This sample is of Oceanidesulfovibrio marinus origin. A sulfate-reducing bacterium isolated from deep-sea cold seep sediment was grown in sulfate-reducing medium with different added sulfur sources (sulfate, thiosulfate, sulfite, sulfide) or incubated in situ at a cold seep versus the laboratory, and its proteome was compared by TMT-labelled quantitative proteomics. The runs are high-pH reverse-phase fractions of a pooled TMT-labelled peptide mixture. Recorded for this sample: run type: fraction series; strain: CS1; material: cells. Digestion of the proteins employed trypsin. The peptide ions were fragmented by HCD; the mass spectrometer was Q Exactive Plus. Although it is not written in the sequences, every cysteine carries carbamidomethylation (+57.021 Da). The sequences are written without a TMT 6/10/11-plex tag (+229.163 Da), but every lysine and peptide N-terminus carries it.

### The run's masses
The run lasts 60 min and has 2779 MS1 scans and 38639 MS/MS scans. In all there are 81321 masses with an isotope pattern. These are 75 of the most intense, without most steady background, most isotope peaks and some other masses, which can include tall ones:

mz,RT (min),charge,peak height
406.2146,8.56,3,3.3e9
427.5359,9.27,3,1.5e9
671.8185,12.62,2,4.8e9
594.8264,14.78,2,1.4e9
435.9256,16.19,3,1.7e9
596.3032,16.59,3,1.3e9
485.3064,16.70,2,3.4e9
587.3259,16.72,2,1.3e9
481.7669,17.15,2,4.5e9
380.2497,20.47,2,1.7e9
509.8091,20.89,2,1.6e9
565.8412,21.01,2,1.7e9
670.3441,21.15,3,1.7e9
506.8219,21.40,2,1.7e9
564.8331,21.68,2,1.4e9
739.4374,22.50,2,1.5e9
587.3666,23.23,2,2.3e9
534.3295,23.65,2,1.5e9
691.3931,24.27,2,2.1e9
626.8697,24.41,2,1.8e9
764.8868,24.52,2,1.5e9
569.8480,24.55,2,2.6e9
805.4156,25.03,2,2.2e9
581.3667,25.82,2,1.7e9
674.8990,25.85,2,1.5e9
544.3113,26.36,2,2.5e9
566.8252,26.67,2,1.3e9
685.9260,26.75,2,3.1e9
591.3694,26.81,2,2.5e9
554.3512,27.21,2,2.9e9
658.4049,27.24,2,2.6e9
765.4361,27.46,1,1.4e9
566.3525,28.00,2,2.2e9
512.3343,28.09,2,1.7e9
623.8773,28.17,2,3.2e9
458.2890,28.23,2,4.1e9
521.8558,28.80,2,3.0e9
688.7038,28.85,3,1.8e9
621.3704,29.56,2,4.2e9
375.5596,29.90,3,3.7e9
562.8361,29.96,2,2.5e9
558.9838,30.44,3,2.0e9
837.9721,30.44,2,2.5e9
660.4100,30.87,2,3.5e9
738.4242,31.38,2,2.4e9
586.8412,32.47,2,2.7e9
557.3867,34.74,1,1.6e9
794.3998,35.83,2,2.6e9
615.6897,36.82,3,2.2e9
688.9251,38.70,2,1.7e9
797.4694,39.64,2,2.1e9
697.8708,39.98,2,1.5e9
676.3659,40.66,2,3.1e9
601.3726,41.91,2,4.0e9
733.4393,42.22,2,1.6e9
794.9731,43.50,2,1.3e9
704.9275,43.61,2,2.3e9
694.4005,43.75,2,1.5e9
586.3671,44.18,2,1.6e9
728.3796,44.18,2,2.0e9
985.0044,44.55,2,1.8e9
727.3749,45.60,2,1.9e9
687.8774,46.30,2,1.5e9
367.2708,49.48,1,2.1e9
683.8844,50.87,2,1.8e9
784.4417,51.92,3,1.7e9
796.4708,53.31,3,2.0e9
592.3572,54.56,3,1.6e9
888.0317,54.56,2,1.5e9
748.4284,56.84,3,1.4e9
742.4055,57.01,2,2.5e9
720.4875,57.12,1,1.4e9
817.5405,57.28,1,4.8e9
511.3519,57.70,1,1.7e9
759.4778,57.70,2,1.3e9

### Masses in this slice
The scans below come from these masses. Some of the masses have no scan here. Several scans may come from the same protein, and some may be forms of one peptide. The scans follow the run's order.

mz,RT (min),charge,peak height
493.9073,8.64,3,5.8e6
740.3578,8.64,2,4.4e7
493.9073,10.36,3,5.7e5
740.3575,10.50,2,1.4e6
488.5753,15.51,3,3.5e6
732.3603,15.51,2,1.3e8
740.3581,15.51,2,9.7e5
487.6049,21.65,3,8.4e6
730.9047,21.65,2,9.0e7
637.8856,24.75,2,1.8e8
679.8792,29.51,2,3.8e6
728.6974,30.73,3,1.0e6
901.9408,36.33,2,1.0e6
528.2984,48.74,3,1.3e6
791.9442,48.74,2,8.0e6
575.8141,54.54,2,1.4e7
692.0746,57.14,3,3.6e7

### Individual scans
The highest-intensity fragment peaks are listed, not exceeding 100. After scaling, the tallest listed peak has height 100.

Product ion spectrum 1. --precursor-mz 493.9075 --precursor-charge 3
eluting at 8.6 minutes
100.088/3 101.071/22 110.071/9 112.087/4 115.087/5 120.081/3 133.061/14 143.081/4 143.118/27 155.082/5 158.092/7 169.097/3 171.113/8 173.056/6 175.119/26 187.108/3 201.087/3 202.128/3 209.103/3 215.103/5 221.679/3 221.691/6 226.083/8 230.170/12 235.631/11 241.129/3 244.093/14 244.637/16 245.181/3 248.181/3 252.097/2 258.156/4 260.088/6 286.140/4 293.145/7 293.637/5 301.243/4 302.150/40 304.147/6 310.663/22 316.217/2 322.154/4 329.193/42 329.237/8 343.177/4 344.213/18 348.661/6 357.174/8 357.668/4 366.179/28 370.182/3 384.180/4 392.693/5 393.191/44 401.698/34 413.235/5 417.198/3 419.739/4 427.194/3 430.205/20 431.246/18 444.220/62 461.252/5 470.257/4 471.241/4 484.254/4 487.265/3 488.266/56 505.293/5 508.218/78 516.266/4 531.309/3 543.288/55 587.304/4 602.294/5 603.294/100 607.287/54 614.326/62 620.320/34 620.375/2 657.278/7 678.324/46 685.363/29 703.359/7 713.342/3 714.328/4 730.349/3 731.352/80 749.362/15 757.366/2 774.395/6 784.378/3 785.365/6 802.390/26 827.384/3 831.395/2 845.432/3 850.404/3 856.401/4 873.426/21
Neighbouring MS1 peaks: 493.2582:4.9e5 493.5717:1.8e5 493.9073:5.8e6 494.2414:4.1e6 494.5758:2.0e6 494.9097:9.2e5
Candidates, best first:
* NSGDQAAVDAM(+15.99)R (0.99)
Labelled peaks: [(101.071, "immonium Q"), (112.087, "immonium R-NH3"), (115.087, "int. AA-CO"), (143.081, "int. AA"), (143.118, "int. AV-CO"), (158.092, "y1-NH3"), (171.113, "int. AV"), (173.056, "int. GD"), (175.119, "y1"), (187.108, "int. VD-CO"), (215.103, "int. VD"), (230.170, "tag ion"), (244.093, "int. DQ"), (258.156, "y2-CH4SO"), (260.088, "int. SGD"), (286.140, "int. AVD"), (304.147, "y5^2"), (316.217, "a1"), (322.154, "y2"), (329.193, "y3-CH4SO"), (344.213, "b1"), (357.174, "int. AAVD"), (366.179, "y7-H2O^2"), (393.191, "y3"), (413.235, "b2-H2O"), (430.205, "y8-H2O^2"), (431.246, "b2"), (444.220, "y4-CH4SO"), (470.257, "b3-H2O"), (471.241, "b3-NH3"), (488.266, "b3"), (508.218, "y4"), (543.288, "y5-CH4SO"), (603.294, "b4"), (607.287, "y5"), (614.326, "y6-CH4SO"), (678.324, "y6"), (685.363, "y7-CH4SO"), (703.359, "a5"), (713.342, "b5-H2O"), (714.328, "b5-NH3"), (731.352, "b5"), (749.362, "y7"), (774.395, "a6"), (784.378, "b6-H2O"), (785.365, "b6-NH3"), (802.390, "b6"), (845.432, "a7"), (856.401, "b7-NH3"), (873.426, "b7")]

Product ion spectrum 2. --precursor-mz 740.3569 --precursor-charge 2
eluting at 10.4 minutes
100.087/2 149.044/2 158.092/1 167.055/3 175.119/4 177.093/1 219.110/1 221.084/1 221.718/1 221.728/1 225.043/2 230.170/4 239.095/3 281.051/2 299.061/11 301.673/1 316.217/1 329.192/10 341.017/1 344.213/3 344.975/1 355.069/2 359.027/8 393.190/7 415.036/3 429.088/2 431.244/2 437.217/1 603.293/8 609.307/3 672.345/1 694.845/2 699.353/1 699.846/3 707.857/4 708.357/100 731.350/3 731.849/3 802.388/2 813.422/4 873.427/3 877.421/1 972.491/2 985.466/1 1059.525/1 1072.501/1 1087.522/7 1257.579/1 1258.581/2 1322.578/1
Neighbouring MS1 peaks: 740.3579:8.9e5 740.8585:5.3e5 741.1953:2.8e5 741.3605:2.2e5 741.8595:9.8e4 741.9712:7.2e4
The same neutral mass as scan 1, in a different charge state, but 2 min later. Recurring here: scan 1's b1, b2, b4, b5, b6, b7, y1 and y3.
Candidates, best first:
* NSGDQAAVDAM(+15.99)R (0.99)
Labelled peaks: [(158.092, "y1-NH3"), (175.119, "y1"), (230.170, "tag ion"), (316.217, "a1"), (329.192, "y3-CH4SO"), (344.213, "b1"), (393.190, "y3"), (431.244, "b2"), (603.293, "b4"), (708.357, "p-CH4SO^2"), (731.350, "b5"), (731.849, "p-NH3^2"), (802.388, "b6"), (813.422, "y8-CH4SO"), (873.427, "b7"), (877.421, "y8"), (972.491, "b8"), (985.466, "y10-CH4SO"), (1059.525, "a9"), (1072.501, "y11-CH4SO"), (1087.522, "b9")]

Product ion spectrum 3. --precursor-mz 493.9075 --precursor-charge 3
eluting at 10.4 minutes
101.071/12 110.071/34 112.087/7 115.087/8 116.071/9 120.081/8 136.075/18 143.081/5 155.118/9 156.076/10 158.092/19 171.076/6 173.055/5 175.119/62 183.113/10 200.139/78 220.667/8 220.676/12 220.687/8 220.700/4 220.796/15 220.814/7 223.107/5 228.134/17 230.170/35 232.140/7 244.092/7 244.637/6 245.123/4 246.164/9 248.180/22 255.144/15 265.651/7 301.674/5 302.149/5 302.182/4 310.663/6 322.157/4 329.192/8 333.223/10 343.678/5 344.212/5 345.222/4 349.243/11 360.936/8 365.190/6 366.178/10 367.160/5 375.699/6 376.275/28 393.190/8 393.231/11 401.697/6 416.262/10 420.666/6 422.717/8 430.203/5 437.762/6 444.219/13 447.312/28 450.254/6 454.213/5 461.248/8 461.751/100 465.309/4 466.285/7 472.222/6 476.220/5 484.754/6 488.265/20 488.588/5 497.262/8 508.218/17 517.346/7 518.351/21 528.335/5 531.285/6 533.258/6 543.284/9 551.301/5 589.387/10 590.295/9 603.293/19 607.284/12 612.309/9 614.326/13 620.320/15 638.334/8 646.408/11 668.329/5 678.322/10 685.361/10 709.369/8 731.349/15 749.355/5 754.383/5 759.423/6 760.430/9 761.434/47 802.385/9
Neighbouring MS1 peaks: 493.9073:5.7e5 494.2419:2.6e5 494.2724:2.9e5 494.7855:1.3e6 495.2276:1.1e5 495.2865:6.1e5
Same precursor as scan 1, but 2 min later. The peaks in common include that scan's b6, y1, y2, y3, y4, y5, y6 and y7.
Candidates, best first:
* NSGDQAAVDAM(+15.99)R (0.99)
Labelled peaks: [(101.071, "immonium Q"), (112.087, "immonium R-NH3"), (158.092, "y1-NH3"), (175.119, "y1"), (230.170, "tag ion"), (322.157, "y2"), (329.192, "y3-CH4SO"), (344.212, "b1"), (366.178, "y7-H2O^2"), (393.190, "y3"), (430.203, "y8-H2O^2"), (444.219, "y4-CH4SO"), (488.265, "b3"), (508.218, "y4"), (543.284, "y5-CH4SO"), (603.293, "b4"), (607.284, "y5"), (614.326, "y6-CH4SO"), (678.322, "y6"), (685.361, "y7-CH4SO"), (731.349, "b5"), (749.355, "y7"), (802.385, "b6")]

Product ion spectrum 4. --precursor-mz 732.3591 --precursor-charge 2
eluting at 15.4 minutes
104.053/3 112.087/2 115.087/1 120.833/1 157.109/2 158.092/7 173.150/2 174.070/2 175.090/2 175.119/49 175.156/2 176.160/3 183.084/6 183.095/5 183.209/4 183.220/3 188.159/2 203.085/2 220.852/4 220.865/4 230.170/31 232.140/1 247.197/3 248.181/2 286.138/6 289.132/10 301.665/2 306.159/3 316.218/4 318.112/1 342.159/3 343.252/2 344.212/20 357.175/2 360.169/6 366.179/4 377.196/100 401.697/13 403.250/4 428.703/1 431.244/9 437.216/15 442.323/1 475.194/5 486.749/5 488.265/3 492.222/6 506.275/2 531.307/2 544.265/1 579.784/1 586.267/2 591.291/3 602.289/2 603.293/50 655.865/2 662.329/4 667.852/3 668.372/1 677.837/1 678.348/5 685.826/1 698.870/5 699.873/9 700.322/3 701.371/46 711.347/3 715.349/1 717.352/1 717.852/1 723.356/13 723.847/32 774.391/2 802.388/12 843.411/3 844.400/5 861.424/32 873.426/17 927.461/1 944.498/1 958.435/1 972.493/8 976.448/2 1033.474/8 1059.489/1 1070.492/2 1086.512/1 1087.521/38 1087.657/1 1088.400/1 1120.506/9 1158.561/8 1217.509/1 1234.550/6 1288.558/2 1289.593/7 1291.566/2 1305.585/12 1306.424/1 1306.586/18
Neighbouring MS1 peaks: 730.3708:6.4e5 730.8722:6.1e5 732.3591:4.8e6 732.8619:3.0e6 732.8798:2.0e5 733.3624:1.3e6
Against scan 2, the neutral mass is about 16.00 Da lighter. Shared peaks include that scan's b1, b2, b4, b6, b7, b8, b9 and y1. Moved by the same mass: that scan's y3 to 377.196, y8 to 861.424.
Candidates, best first:
* NSGDQAAVDAMR (0.99)
Labelled peaks: [(104.053, "immonium M"), (112.087, "immonium R-NH3"), (157.109, "y1-H2O"), (158.092, "y1-NH3"), (175.090, "int. AM-CO"), (175.119, "y1"), (203.085, "int. AM"), (230.170, "tag ion"), (286.138, "int. AVD"), (289.132, "y2-NH3"), (306.159, "y2"), (316.218, "a1"), (318.112, "int. DAM"), (344.212, "b1"), (357.175, "int. AAVD"), (360.169, "y3-NH3"), (377.196, "y3"), (403.250, "a2"), (431.244, "b2"), (475.194, "y4-NH3"), (488.265, "b3"), (492.222, "y4"), (586.267, "b4-NH3"), (591.291, "y5"), (603.293, "b4"), (662.329, "y6"), (715.349, "y7-H2O"), (723.356, "p-H2O^2"), (723.847, "p-NH3^2"), (774.391, "a6"), (802.388, "b6"), (843.411, "y8-H2O"), (844.400, "y8-NH3"), (861.424, "y8"), (873.426, "b7"), (944.498, "a8"), (958.435, "y9-H2O"), (972.493, "b8"), (976.448, "y9"), (1033.474, "y10"), (1070.492, "b9-NH3"), (1087.521, "b9"), (1120.506, "y11"), (1158.561, "b10"), (1289.593, "b11")]

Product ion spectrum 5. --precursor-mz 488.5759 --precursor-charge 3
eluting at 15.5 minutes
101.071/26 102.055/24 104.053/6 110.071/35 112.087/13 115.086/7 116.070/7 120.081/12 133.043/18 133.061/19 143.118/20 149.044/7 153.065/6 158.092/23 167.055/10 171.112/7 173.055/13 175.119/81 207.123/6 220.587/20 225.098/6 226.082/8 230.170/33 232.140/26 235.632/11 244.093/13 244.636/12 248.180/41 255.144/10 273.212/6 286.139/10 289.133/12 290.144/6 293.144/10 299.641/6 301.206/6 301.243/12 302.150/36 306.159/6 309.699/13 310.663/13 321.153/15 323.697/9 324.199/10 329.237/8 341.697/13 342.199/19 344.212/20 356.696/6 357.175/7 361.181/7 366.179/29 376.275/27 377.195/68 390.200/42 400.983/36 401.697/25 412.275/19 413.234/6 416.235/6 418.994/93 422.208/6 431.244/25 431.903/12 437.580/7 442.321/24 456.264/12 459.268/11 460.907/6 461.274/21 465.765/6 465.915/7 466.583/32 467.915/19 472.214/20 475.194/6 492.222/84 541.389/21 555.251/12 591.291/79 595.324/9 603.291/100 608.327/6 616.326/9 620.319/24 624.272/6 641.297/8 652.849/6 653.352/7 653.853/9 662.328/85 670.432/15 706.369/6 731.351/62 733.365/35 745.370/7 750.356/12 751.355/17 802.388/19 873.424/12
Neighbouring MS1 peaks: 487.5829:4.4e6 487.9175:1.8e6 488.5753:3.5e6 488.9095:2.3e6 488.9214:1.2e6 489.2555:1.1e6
Same neutral mass as scan 4, at another charge and at about the same time. Recurring here: scan 4's b6, b7, y1, y2, y3, y4, y5 and y6.
Candidates, best first:
* NSGDQAAVDAMR (0.99)
Labelled peaks: [(101.071, "immonium Q"), (104.053, "immonium M"), (112.087, "immonium R-NH3"), (158.092, "y1-NH3"), (175.119, "y1"), (230.170, "tag ion"), (286.139, "int. AVD"), (289.133, "y2-NH3"), (306.159, "y2"), (344.212, "b1"), (357.175, "int. AAVD"), (377.195, "y3"), (413.234, "b2-H2O"), (422.208, "y8-H2O^2"), (431.244, "b2"), (475.194, "y4-NH3"), (492.222, "y4"), (591.291, "y5"), (603.291, "b4"), (662.328, "y6"), (731.351, "b5"), (733.365, "y7"), (802.388, "b6"), (873.424, "b7")]

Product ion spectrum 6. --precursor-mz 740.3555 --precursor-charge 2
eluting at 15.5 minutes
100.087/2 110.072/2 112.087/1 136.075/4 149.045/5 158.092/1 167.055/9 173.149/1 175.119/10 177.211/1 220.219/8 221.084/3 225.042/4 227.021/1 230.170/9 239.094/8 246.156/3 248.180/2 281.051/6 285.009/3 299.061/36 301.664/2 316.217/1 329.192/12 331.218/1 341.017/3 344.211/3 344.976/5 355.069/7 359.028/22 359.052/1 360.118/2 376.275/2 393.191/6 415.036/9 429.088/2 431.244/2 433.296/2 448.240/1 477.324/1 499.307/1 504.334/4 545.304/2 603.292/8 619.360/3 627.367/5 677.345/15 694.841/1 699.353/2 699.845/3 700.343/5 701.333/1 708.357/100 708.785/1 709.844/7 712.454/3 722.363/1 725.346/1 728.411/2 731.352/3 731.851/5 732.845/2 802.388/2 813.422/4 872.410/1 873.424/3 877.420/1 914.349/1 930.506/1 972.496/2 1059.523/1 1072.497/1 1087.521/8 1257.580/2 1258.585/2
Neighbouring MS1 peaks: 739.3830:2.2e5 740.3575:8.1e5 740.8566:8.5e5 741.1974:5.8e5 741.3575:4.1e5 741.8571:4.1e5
The same precursor as scan 2, but 5 min later. Recurring here: that scan's b5, b6, b7, b8, b9, y1, y3 and y8.
Candidates, best first:
* NSGDQAAVDAM(+15.99)R (0.90)
Labelled peaks: [(112.087, "immonium R-NH3"), (158.092, "y1-NH3"), (175.119, "y1"), (230.170, "tag ion"), (316.217, "a1"), (329.192, "y3-CH4SO"), (344.211, "b1"), (393.191, "y3"), (431.244, "b2"), (603.292, "b4"), (708.357, "p-CH4SO^2"), (731.352, "b5"), (802.388, "b6"), (813.422, "y8-CH4SO"), (873.424, "b7"), (877.420, "y8"), (972.496, "b8"), (1059.523, "a9"), (1072.497, "y11-CH4SO"), (1087.521, "b9")]

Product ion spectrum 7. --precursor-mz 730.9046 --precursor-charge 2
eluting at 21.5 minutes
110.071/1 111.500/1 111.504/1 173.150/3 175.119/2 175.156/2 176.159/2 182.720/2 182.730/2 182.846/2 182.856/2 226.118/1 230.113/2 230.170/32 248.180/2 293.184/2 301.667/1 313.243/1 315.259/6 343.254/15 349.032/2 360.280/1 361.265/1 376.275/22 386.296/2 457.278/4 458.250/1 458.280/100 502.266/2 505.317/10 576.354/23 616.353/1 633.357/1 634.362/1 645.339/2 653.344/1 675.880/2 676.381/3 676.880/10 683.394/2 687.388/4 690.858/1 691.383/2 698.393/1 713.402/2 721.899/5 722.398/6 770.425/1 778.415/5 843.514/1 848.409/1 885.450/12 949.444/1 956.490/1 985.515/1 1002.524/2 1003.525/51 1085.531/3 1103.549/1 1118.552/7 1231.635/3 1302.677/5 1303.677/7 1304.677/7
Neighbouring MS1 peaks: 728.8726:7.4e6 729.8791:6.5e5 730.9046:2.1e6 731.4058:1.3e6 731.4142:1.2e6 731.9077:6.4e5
Candidates, best first:
* LDPQSDAEK (0.99)
Labelled peaks: [(226.118, "int. PQ"), (230.170, "tag ion"), (315.259, "a1"), (343.254, "b1"), (376.275, "y1"), (458.280, "b2"), (502.266, "y7^2"), (505.317, "y2"), (576.354, "y3"), (683.394, "b4"), (691.383, "y4"), (721.899, "p-H2O^2"), (722.398, "p-H2O^2 iso1"), (770.425, "b5"), (778.415, "y5"), (885.450, "b6"), (956.490, "b7"), (985.515, "y7-H2O"), (1003.525, "y7"), (1085.531, "b8"), (1118.552, "y8")]

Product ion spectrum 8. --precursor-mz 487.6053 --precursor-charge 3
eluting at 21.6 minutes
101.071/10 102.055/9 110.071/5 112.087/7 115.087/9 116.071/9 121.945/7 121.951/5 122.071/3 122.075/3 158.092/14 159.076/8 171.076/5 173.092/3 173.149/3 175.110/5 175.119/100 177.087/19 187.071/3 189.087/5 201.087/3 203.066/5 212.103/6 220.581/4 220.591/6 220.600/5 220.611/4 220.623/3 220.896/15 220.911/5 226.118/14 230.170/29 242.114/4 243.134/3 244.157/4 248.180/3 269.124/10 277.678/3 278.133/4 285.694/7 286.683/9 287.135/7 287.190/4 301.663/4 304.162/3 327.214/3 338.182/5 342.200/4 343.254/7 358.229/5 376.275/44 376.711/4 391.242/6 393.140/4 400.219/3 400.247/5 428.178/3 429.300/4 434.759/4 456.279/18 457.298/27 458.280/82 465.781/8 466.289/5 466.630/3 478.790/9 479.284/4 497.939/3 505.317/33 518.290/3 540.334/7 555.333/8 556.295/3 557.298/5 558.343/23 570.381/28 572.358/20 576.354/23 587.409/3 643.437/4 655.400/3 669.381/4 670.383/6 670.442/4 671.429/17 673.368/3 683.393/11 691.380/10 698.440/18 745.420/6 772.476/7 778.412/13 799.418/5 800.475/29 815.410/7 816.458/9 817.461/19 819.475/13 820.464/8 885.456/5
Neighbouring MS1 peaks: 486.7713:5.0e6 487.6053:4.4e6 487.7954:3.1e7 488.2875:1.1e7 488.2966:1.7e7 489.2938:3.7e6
The same neutral mass as scan 7, in a different charge state and at about the same time. Recurring here: that scan's b2, b4, b6, y1, y2, y3, y4 and y5.
Candidates, best first:
* LDPQSDAEK (0.99)
Labelled peaks: [(101.071, "immonium Q"), (102.055, "immonium E"), (230.170, "tag ion"), (244.157, "y2-H2O^2"), (343.254, "b1"), (376.275, "y1"), (428.178, "int. DPQS"), (458.280, "b2"), (505.317, "y2"), (555.333, "b3"), (558.343, "y3-H2O"), (576.354, "y3"), (655.400, "a4"), (673.368, "y4-H2O"), (683.393, "b4"), (691.380, "y4"), (778.412, "y5"), (885.456, "b6")]

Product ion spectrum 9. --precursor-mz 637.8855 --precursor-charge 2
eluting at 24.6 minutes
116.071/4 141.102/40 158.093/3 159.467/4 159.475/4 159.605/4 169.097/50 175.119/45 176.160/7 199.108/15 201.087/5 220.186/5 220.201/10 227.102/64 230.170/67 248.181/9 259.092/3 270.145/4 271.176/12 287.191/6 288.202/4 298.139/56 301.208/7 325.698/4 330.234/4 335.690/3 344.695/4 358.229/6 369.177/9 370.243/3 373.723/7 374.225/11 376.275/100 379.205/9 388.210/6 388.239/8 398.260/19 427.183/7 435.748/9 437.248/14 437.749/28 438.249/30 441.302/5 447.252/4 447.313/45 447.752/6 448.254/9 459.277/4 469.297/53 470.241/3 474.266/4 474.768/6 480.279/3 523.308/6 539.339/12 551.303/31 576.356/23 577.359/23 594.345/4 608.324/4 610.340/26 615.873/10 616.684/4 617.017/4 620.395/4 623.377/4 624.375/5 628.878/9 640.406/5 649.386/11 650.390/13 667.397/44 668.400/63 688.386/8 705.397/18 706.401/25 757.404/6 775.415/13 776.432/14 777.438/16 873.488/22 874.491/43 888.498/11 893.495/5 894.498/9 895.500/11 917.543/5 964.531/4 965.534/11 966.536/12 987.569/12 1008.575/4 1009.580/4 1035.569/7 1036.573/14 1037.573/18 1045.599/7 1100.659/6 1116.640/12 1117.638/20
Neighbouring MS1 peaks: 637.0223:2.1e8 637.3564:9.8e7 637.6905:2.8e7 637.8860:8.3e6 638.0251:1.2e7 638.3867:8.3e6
Candidates, best first:
* GATTQSLVIR (0.90)
Labelled peaks: [(158.093, "y1-NH3"), (175.119, "y1"), (230.170, "tag ion"), (271.176, "y2-NH3"), (287.191, "b1"), (288.202, "y2"), (330.234, "a2"), (358.229, "b2"), (370.243, "y3-NH3"), (459.277, "b3"), (628.878, "p-H2O^2"), (688.386, "b5"), (757.404, "b6-H2O"), (775.415, "b6"), (888.498, "b7"), (917.543, "y8"), (987.569, "b8"), (1100.659, "b9")]

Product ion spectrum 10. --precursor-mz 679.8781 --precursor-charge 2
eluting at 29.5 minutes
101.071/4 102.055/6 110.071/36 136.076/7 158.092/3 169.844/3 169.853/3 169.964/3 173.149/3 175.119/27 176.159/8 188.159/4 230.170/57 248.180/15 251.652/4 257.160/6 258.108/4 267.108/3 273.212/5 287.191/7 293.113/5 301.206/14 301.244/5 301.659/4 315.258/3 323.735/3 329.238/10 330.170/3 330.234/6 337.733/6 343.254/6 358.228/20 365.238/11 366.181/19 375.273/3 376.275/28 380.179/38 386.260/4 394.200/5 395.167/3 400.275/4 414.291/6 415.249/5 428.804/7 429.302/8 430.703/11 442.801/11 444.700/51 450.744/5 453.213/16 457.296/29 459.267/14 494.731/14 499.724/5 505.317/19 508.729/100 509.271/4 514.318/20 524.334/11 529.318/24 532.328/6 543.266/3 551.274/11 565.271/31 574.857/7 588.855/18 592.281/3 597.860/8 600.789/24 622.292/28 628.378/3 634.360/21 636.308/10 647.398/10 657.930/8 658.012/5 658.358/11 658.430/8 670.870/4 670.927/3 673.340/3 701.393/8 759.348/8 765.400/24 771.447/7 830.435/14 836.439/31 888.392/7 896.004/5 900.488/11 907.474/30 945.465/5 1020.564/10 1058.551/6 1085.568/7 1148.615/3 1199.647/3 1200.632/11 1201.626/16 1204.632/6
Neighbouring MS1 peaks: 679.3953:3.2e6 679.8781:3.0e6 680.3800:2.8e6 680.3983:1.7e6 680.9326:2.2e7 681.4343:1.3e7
Candidates, best first:
* ALEVDVDNVR (0.80)
* ALEDVVDNVR (0.10)
Labelled peaks for the first candidate: [(102.055, "immonium E"), (158.092, "y1-NH3"), (175.119, "y1"), (230.170, "tag ion"), (257.160, "y2-NH3"), (273.212, "a1"), (301.206, "b1"), (414.291, "b2"), (670.870, "p-H2O^2"), (945.465, "y8"), (1058.551, "y9"), (1085.568, "b8")]

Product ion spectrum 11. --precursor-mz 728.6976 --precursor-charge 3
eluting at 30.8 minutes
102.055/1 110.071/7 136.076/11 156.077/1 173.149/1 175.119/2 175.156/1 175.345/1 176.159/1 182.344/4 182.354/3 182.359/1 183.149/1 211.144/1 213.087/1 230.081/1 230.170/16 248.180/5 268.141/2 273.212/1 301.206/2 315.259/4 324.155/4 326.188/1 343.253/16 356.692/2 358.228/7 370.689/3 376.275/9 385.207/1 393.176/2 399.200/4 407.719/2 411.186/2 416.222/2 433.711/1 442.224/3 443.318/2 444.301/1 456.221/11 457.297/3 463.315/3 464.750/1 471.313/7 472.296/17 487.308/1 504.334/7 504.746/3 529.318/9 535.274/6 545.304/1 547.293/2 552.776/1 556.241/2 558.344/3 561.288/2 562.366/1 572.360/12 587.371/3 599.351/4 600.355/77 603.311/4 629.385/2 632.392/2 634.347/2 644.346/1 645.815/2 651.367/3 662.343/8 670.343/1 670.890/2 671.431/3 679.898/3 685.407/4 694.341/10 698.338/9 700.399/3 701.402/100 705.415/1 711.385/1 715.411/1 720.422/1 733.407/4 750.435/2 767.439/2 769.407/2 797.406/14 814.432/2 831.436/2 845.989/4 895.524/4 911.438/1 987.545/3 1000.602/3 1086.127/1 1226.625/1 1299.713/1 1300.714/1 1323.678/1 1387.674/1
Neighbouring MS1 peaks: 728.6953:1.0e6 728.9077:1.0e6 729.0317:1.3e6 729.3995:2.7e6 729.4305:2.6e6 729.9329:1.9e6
Candidates, best first:
* GTM(+15.99)YVPPESYYM(+15.99)QK (0.99)
Labelled peaks: [(102.055, "immonium E"), (136.076, "immonium Y"), (230.170, "tag ion"), (326.188, "y3^2"), (376.275, "y1"), (407.719, "y4^2"), (487.308, "y2-NH3"), (504.334, "y2"), (535.274, "b3"), (587.371, "y3-CH4SO"), (634.347, "y3-NH3"), (645.815, "y8^2"), (651.367, "y3"), (662.343, "y9-CH4SO^2"), (670.343, "a4"), (694.341, "y9^2"), (698.338, "b4"), (733.407, "b5-CH4SO"), (750.435, "y4-CH4SO"), (769.407, "a5"), (797.406, "b5"), (814.432, "y4"), (1226.625, "y8-CH4SO"), (1323.678, "y9-CH4SO"), (1387.674, "y9")]

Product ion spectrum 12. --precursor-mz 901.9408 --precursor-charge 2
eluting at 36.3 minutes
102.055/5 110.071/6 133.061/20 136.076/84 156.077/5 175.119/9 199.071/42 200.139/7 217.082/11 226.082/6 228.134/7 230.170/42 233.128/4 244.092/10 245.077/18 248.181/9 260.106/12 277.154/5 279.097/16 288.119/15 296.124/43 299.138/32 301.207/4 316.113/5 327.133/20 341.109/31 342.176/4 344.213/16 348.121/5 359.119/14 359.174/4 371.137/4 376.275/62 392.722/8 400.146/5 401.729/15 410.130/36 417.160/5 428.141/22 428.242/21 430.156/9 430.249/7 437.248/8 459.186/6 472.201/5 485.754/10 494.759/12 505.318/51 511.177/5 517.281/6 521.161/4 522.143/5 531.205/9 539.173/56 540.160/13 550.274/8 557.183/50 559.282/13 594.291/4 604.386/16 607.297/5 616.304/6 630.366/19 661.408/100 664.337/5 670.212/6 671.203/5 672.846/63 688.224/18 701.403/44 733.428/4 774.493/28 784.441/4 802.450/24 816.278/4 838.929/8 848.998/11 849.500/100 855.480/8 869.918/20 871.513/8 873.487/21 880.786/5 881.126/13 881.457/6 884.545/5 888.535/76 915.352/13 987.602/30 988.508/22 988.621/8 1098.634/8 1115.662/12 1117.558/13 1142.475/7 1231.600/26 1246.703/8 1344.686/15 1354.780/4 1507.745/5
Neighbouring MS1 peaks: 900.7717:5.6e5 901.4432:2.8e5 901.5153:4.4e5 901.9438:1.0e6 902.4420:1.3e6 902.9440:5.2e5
Candidates, best first:
* AESLATADENLYYN (0.99)
Labelled peaks: [(102.055, "immonium E"), (133.061, "y1"), (136.076, "immonium Y"), (230.170, "tag ion"), (279.097, "y2-NH3"), (288.119, "int. TAD"), (296.124, "y2"), (301.207, "b1"), (316.113, "int. ADE"), (341.109, "int. DEN-H2O"), (359.119, "int. DEN"), (417.160, "int. TADE"), (430.156, "int. ADEN"), (430.249, "b2"), (459.186, "y3"), (472.201, "int. DENL"), (517.281, "b3"), (630.366, "b4"), (701.403, "b5"), (784.441, "b6-H2O"), (802.450, "b6"), (855.480, "b7-H2O"), (873.487, "b7"), (988.508, "b8"), (1117.558, "b9"), (1231.600, "b10"), (1344.686, "b11"), (1507.745, "b12")]

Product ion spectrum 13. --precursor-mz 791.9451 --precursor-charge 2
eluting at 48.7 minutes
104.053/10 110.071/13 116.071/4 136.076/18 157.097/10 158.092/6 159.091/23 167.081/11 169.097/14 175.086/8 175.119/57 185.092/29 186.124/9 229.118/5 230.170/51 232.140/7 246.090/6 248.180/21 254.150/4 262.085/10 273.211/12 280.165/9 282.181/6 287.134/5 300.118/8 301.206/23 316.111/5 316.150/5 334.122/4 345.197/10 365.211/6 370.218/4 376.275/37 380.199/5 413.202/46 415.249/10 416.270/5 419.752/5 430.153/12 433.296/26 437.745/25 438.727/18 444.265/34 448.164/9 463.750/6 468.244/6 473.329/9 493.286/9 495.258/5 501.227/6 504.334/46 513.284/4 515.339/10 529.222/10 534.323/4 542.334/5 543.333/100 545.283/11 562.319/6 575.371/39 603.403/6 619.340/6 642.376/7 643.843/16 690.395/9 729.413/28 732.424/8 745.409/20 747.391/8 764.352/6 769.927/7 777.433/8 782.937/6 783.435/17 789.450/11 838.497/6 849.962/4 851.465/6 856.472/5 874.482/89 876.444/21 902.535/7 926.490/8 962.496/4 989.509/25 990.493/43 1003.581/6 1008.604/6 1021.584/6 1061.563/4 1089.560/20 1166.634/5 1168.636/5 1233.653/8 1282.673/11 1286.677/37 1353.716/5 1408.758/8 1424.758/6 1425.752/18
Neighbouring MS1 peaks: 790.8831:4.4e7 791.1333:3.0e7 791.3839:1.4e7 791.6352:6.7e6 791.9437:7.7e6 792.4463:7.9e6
Candidates, best first:
* ANFGLGLTYLER (0.99)
Labelled peaks: [(136.076, "immonium Y"), (158.092, "y1-NH3"), (175.119, "y1"), (230.170, "tag ion"), (273.211, "a1"), (287.134, "y2-NH3"), (301.206, "b1"), (415.249, "b2"), (534.323, "a3"), (545.283, "b3-NH3"), (562.319, "b3"), (619.340, "b4"), (732.424, "b5"), (782.937, "p-H2O^2"), (783.435, "p-NH3^2"), (789.450, "b6"), (851.465, "y7"), (902.535, "b7"), (1003.581, "b8"), (1021.584, "y9"), (1166.634, "b9"), (1168.636, "y10"), (1282.673, "y11"), (1408.758, "b11")]
Likely interfering peptide: DVVWM(+15.99)NVPSIDPSDAQK, charge 3, m/z 792.42; its peaks: y1 376.275, b2 444.265, y2 504.334, b3 543.333, y3 575.371, y4 690.395, b4 729.413, y5 777.433, y6 874.482, b5 876.444, y7 989.509, b6 990.493, b7 1089.560, y10 1286.677

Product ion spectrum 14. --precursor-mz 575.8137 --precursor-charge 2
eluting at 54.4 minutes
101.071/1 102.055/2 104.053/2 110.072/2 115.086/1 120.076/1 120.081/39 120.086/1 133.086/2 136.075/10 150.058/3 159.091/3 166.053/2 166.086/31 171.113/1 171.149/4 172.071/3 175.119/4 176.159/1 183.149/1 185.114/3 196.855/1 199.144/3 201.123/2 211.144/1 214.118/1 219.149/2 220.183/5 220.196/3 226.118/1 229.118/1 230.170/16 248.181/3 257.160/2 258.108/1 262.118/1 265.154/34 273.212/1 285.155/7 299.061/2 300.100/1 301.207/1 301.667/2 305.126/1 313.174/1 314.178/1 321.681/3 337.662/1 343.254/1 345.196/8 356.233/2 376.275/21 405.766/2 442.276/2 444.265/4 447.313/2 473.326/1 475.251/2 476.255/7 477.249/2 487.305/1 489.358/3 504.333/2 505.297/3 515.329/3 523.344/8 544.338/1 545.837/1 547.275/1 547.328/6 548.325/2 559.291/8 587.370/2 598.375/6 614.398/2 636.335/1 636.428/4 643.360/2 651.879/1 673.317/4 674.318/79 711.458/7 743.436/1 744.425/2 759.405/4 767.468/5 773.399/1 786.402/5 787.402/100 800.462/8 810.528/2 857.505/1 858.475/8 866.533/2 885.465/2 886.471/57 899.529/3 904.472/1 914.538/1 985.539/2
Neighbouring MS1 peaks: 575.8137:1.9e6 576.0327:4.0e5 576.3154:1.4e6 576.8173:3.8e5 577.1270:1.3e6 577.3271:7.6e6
Candidates, best first:
* DVDDLVVF (0.99)
Labelled peaks: [(120.081, "immonium F"), (166.086, "y1"), (171.149, "int. VV-CO"), (199.144, "int. VV"), (201.123, "int. DL-CO"), (229.118, "int. DL"), (230.170, "tag ion"), (265.154, "y2"), (345.196, "b1"), (444.265, "b2"), (559.291, "b3"), (674.318, "b4"), (759.405, "a5"), (787.402, "b5"), (858.475, "a6"), (886.471, "b6"), (985.539, "b7")]

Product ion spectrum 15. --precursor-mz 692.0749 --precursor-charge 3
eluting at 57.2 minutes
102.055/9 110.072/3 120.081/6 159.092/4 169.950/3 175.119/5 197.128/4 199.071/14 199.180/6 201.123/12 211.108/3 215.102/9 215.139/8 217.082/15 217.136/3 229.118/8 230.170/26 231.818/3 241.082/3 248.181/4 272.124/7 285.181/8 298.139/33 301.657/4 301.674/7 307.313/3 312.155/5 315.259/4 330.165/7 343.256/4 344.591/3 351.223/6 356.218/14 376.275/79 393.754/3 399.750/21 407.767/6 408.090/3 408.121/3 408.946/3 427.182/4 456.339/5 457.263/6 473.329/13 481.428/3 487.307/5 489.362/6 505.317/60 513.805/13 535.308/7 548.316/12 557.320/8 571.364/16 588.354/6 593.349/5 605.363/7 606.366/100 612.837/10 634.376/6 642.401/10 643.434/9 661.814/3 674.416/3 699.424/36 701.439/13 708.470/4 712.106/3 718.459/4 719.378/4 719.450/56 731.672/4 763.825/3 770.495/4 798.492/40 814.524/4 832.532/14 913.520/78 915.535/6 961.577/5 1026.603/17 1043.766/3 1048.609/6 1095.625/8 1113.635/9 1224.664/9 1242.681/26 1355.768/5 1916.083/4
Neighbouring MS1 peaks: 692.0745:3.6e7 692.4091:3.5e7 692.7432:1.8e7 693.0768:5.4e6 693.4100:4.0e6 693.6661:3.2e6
Candidates, best first:
* LLDAGVDLSEILTEK (0.99)
Labelled peaks: [(102.055, "immonium E"), (197.128, "int. LT-H2O"), (199.071, "int. SE-H2O"), (201.123, "int. LS"), (215.102, "int. VD"), (215.139, "int. LT"), (217.082, "int. SE"), (229.118, "int. LD"), (230.170, "tag ion"), (272.124, "int. GVD"), (312.155, "int. LSE-H2O"), (315.259, "a1"), (330.165, "int. LSE"), (343.256, "b1"), (351.223, "y4-H2O^2"), (356.218, "int. EIL"), (376.275, "y1"), (407.767, "y5-H2O^2"), (456.339, "b2"), (457.263, "int. EILT"), (487.307, "y2-H2O"), (505.317, "y2"), (571.364, "b3"), (588.354, "y3-H2O"), (606.366, "y3"), (642.401, "b4"), (699.424, "b5"), (701.439, "y4-H2O"), (719.450, "y4"), (770.495, "a6"), (798.492, "b6"), (814.524, "y5-H2O"), (832.532, "y5"), (913.520, "b7"), (961.577, "y6"), (1026.603, "b8"), (1048.609, "y7"), (1095.625, "b9-H2O"), (1113.635, "b9"), (1224.664, "b10-H2O"), (1242.681, "b10"), (1355.768, "b11")]

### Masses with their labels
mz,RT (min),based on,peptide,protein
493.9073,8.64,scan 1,NSGDQAAVDAM(+15.99)R,glpX
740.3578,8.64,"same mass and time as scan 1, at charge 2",NSGDQAAVDAM(+15.99)R,glpX
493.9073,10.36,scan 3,NSGDQAAVDAM(+15.99)R,glpX
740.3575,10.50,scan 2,NSGDQAAVDAM(+15.99)R,glpX
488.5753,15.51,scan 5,NSGDQAAVDAMR,glpX
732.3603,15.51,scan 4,NSGDQAAVDAMR,glpX
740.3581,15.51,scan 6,NSGDQAAVDAM(+15.99)R,glpX
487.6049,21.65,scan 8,LDPQSDAEK,glpX
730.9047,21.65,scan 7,LDPQSDAEK,glpX
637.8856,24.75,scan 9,GATTQSLVIR,glpX
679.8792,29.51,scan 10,ALEVDVDNVR (uncertain),"Tetratricopeptide repeat protein (A0A6P1ZCB6), if the peptide is right"
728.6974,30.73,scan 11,GTM(+15.99)YVPPESYYM(+15.99)QK,glpX
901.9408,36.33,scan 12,AESLATADENLYYN,Tetratricopeptide repeat protein (A0A6P1ZCB6)
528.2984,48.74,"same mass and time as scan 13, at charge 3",ANFGLGLTYLER,Tetratricopeptide repeat protein (A0A6P1ZCB6)
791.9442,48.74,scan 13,ANFGLGLTYLER,Tetratricopeptide repeat protein (A0A6P1ZCB6)
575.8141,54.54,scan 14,DVDDLVVF,glpX
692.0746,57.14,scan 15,LLDAGVDLSEILTEK,glpX

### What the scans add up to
- Scans 1, 2, 3, 4, 5, 6, 7, 8, 9, 11, 14 and 15: 6 peptides of Fructose-1,6-bisphosphatase (glpX, A0A6P1ZMW9). These scans cover residues 33-44, 113-126, 157-164, 236-244, 247-261 and 291-300 of its 327 residues.
- Scans 12 and 13: 2 peptides of Tetratricopeptide repeat protein (DQK91_20635, A0A6P1ZCB6). These scans cover residues 152-163 and 214-227 of its 302 residues. Scan 10 may belong here too.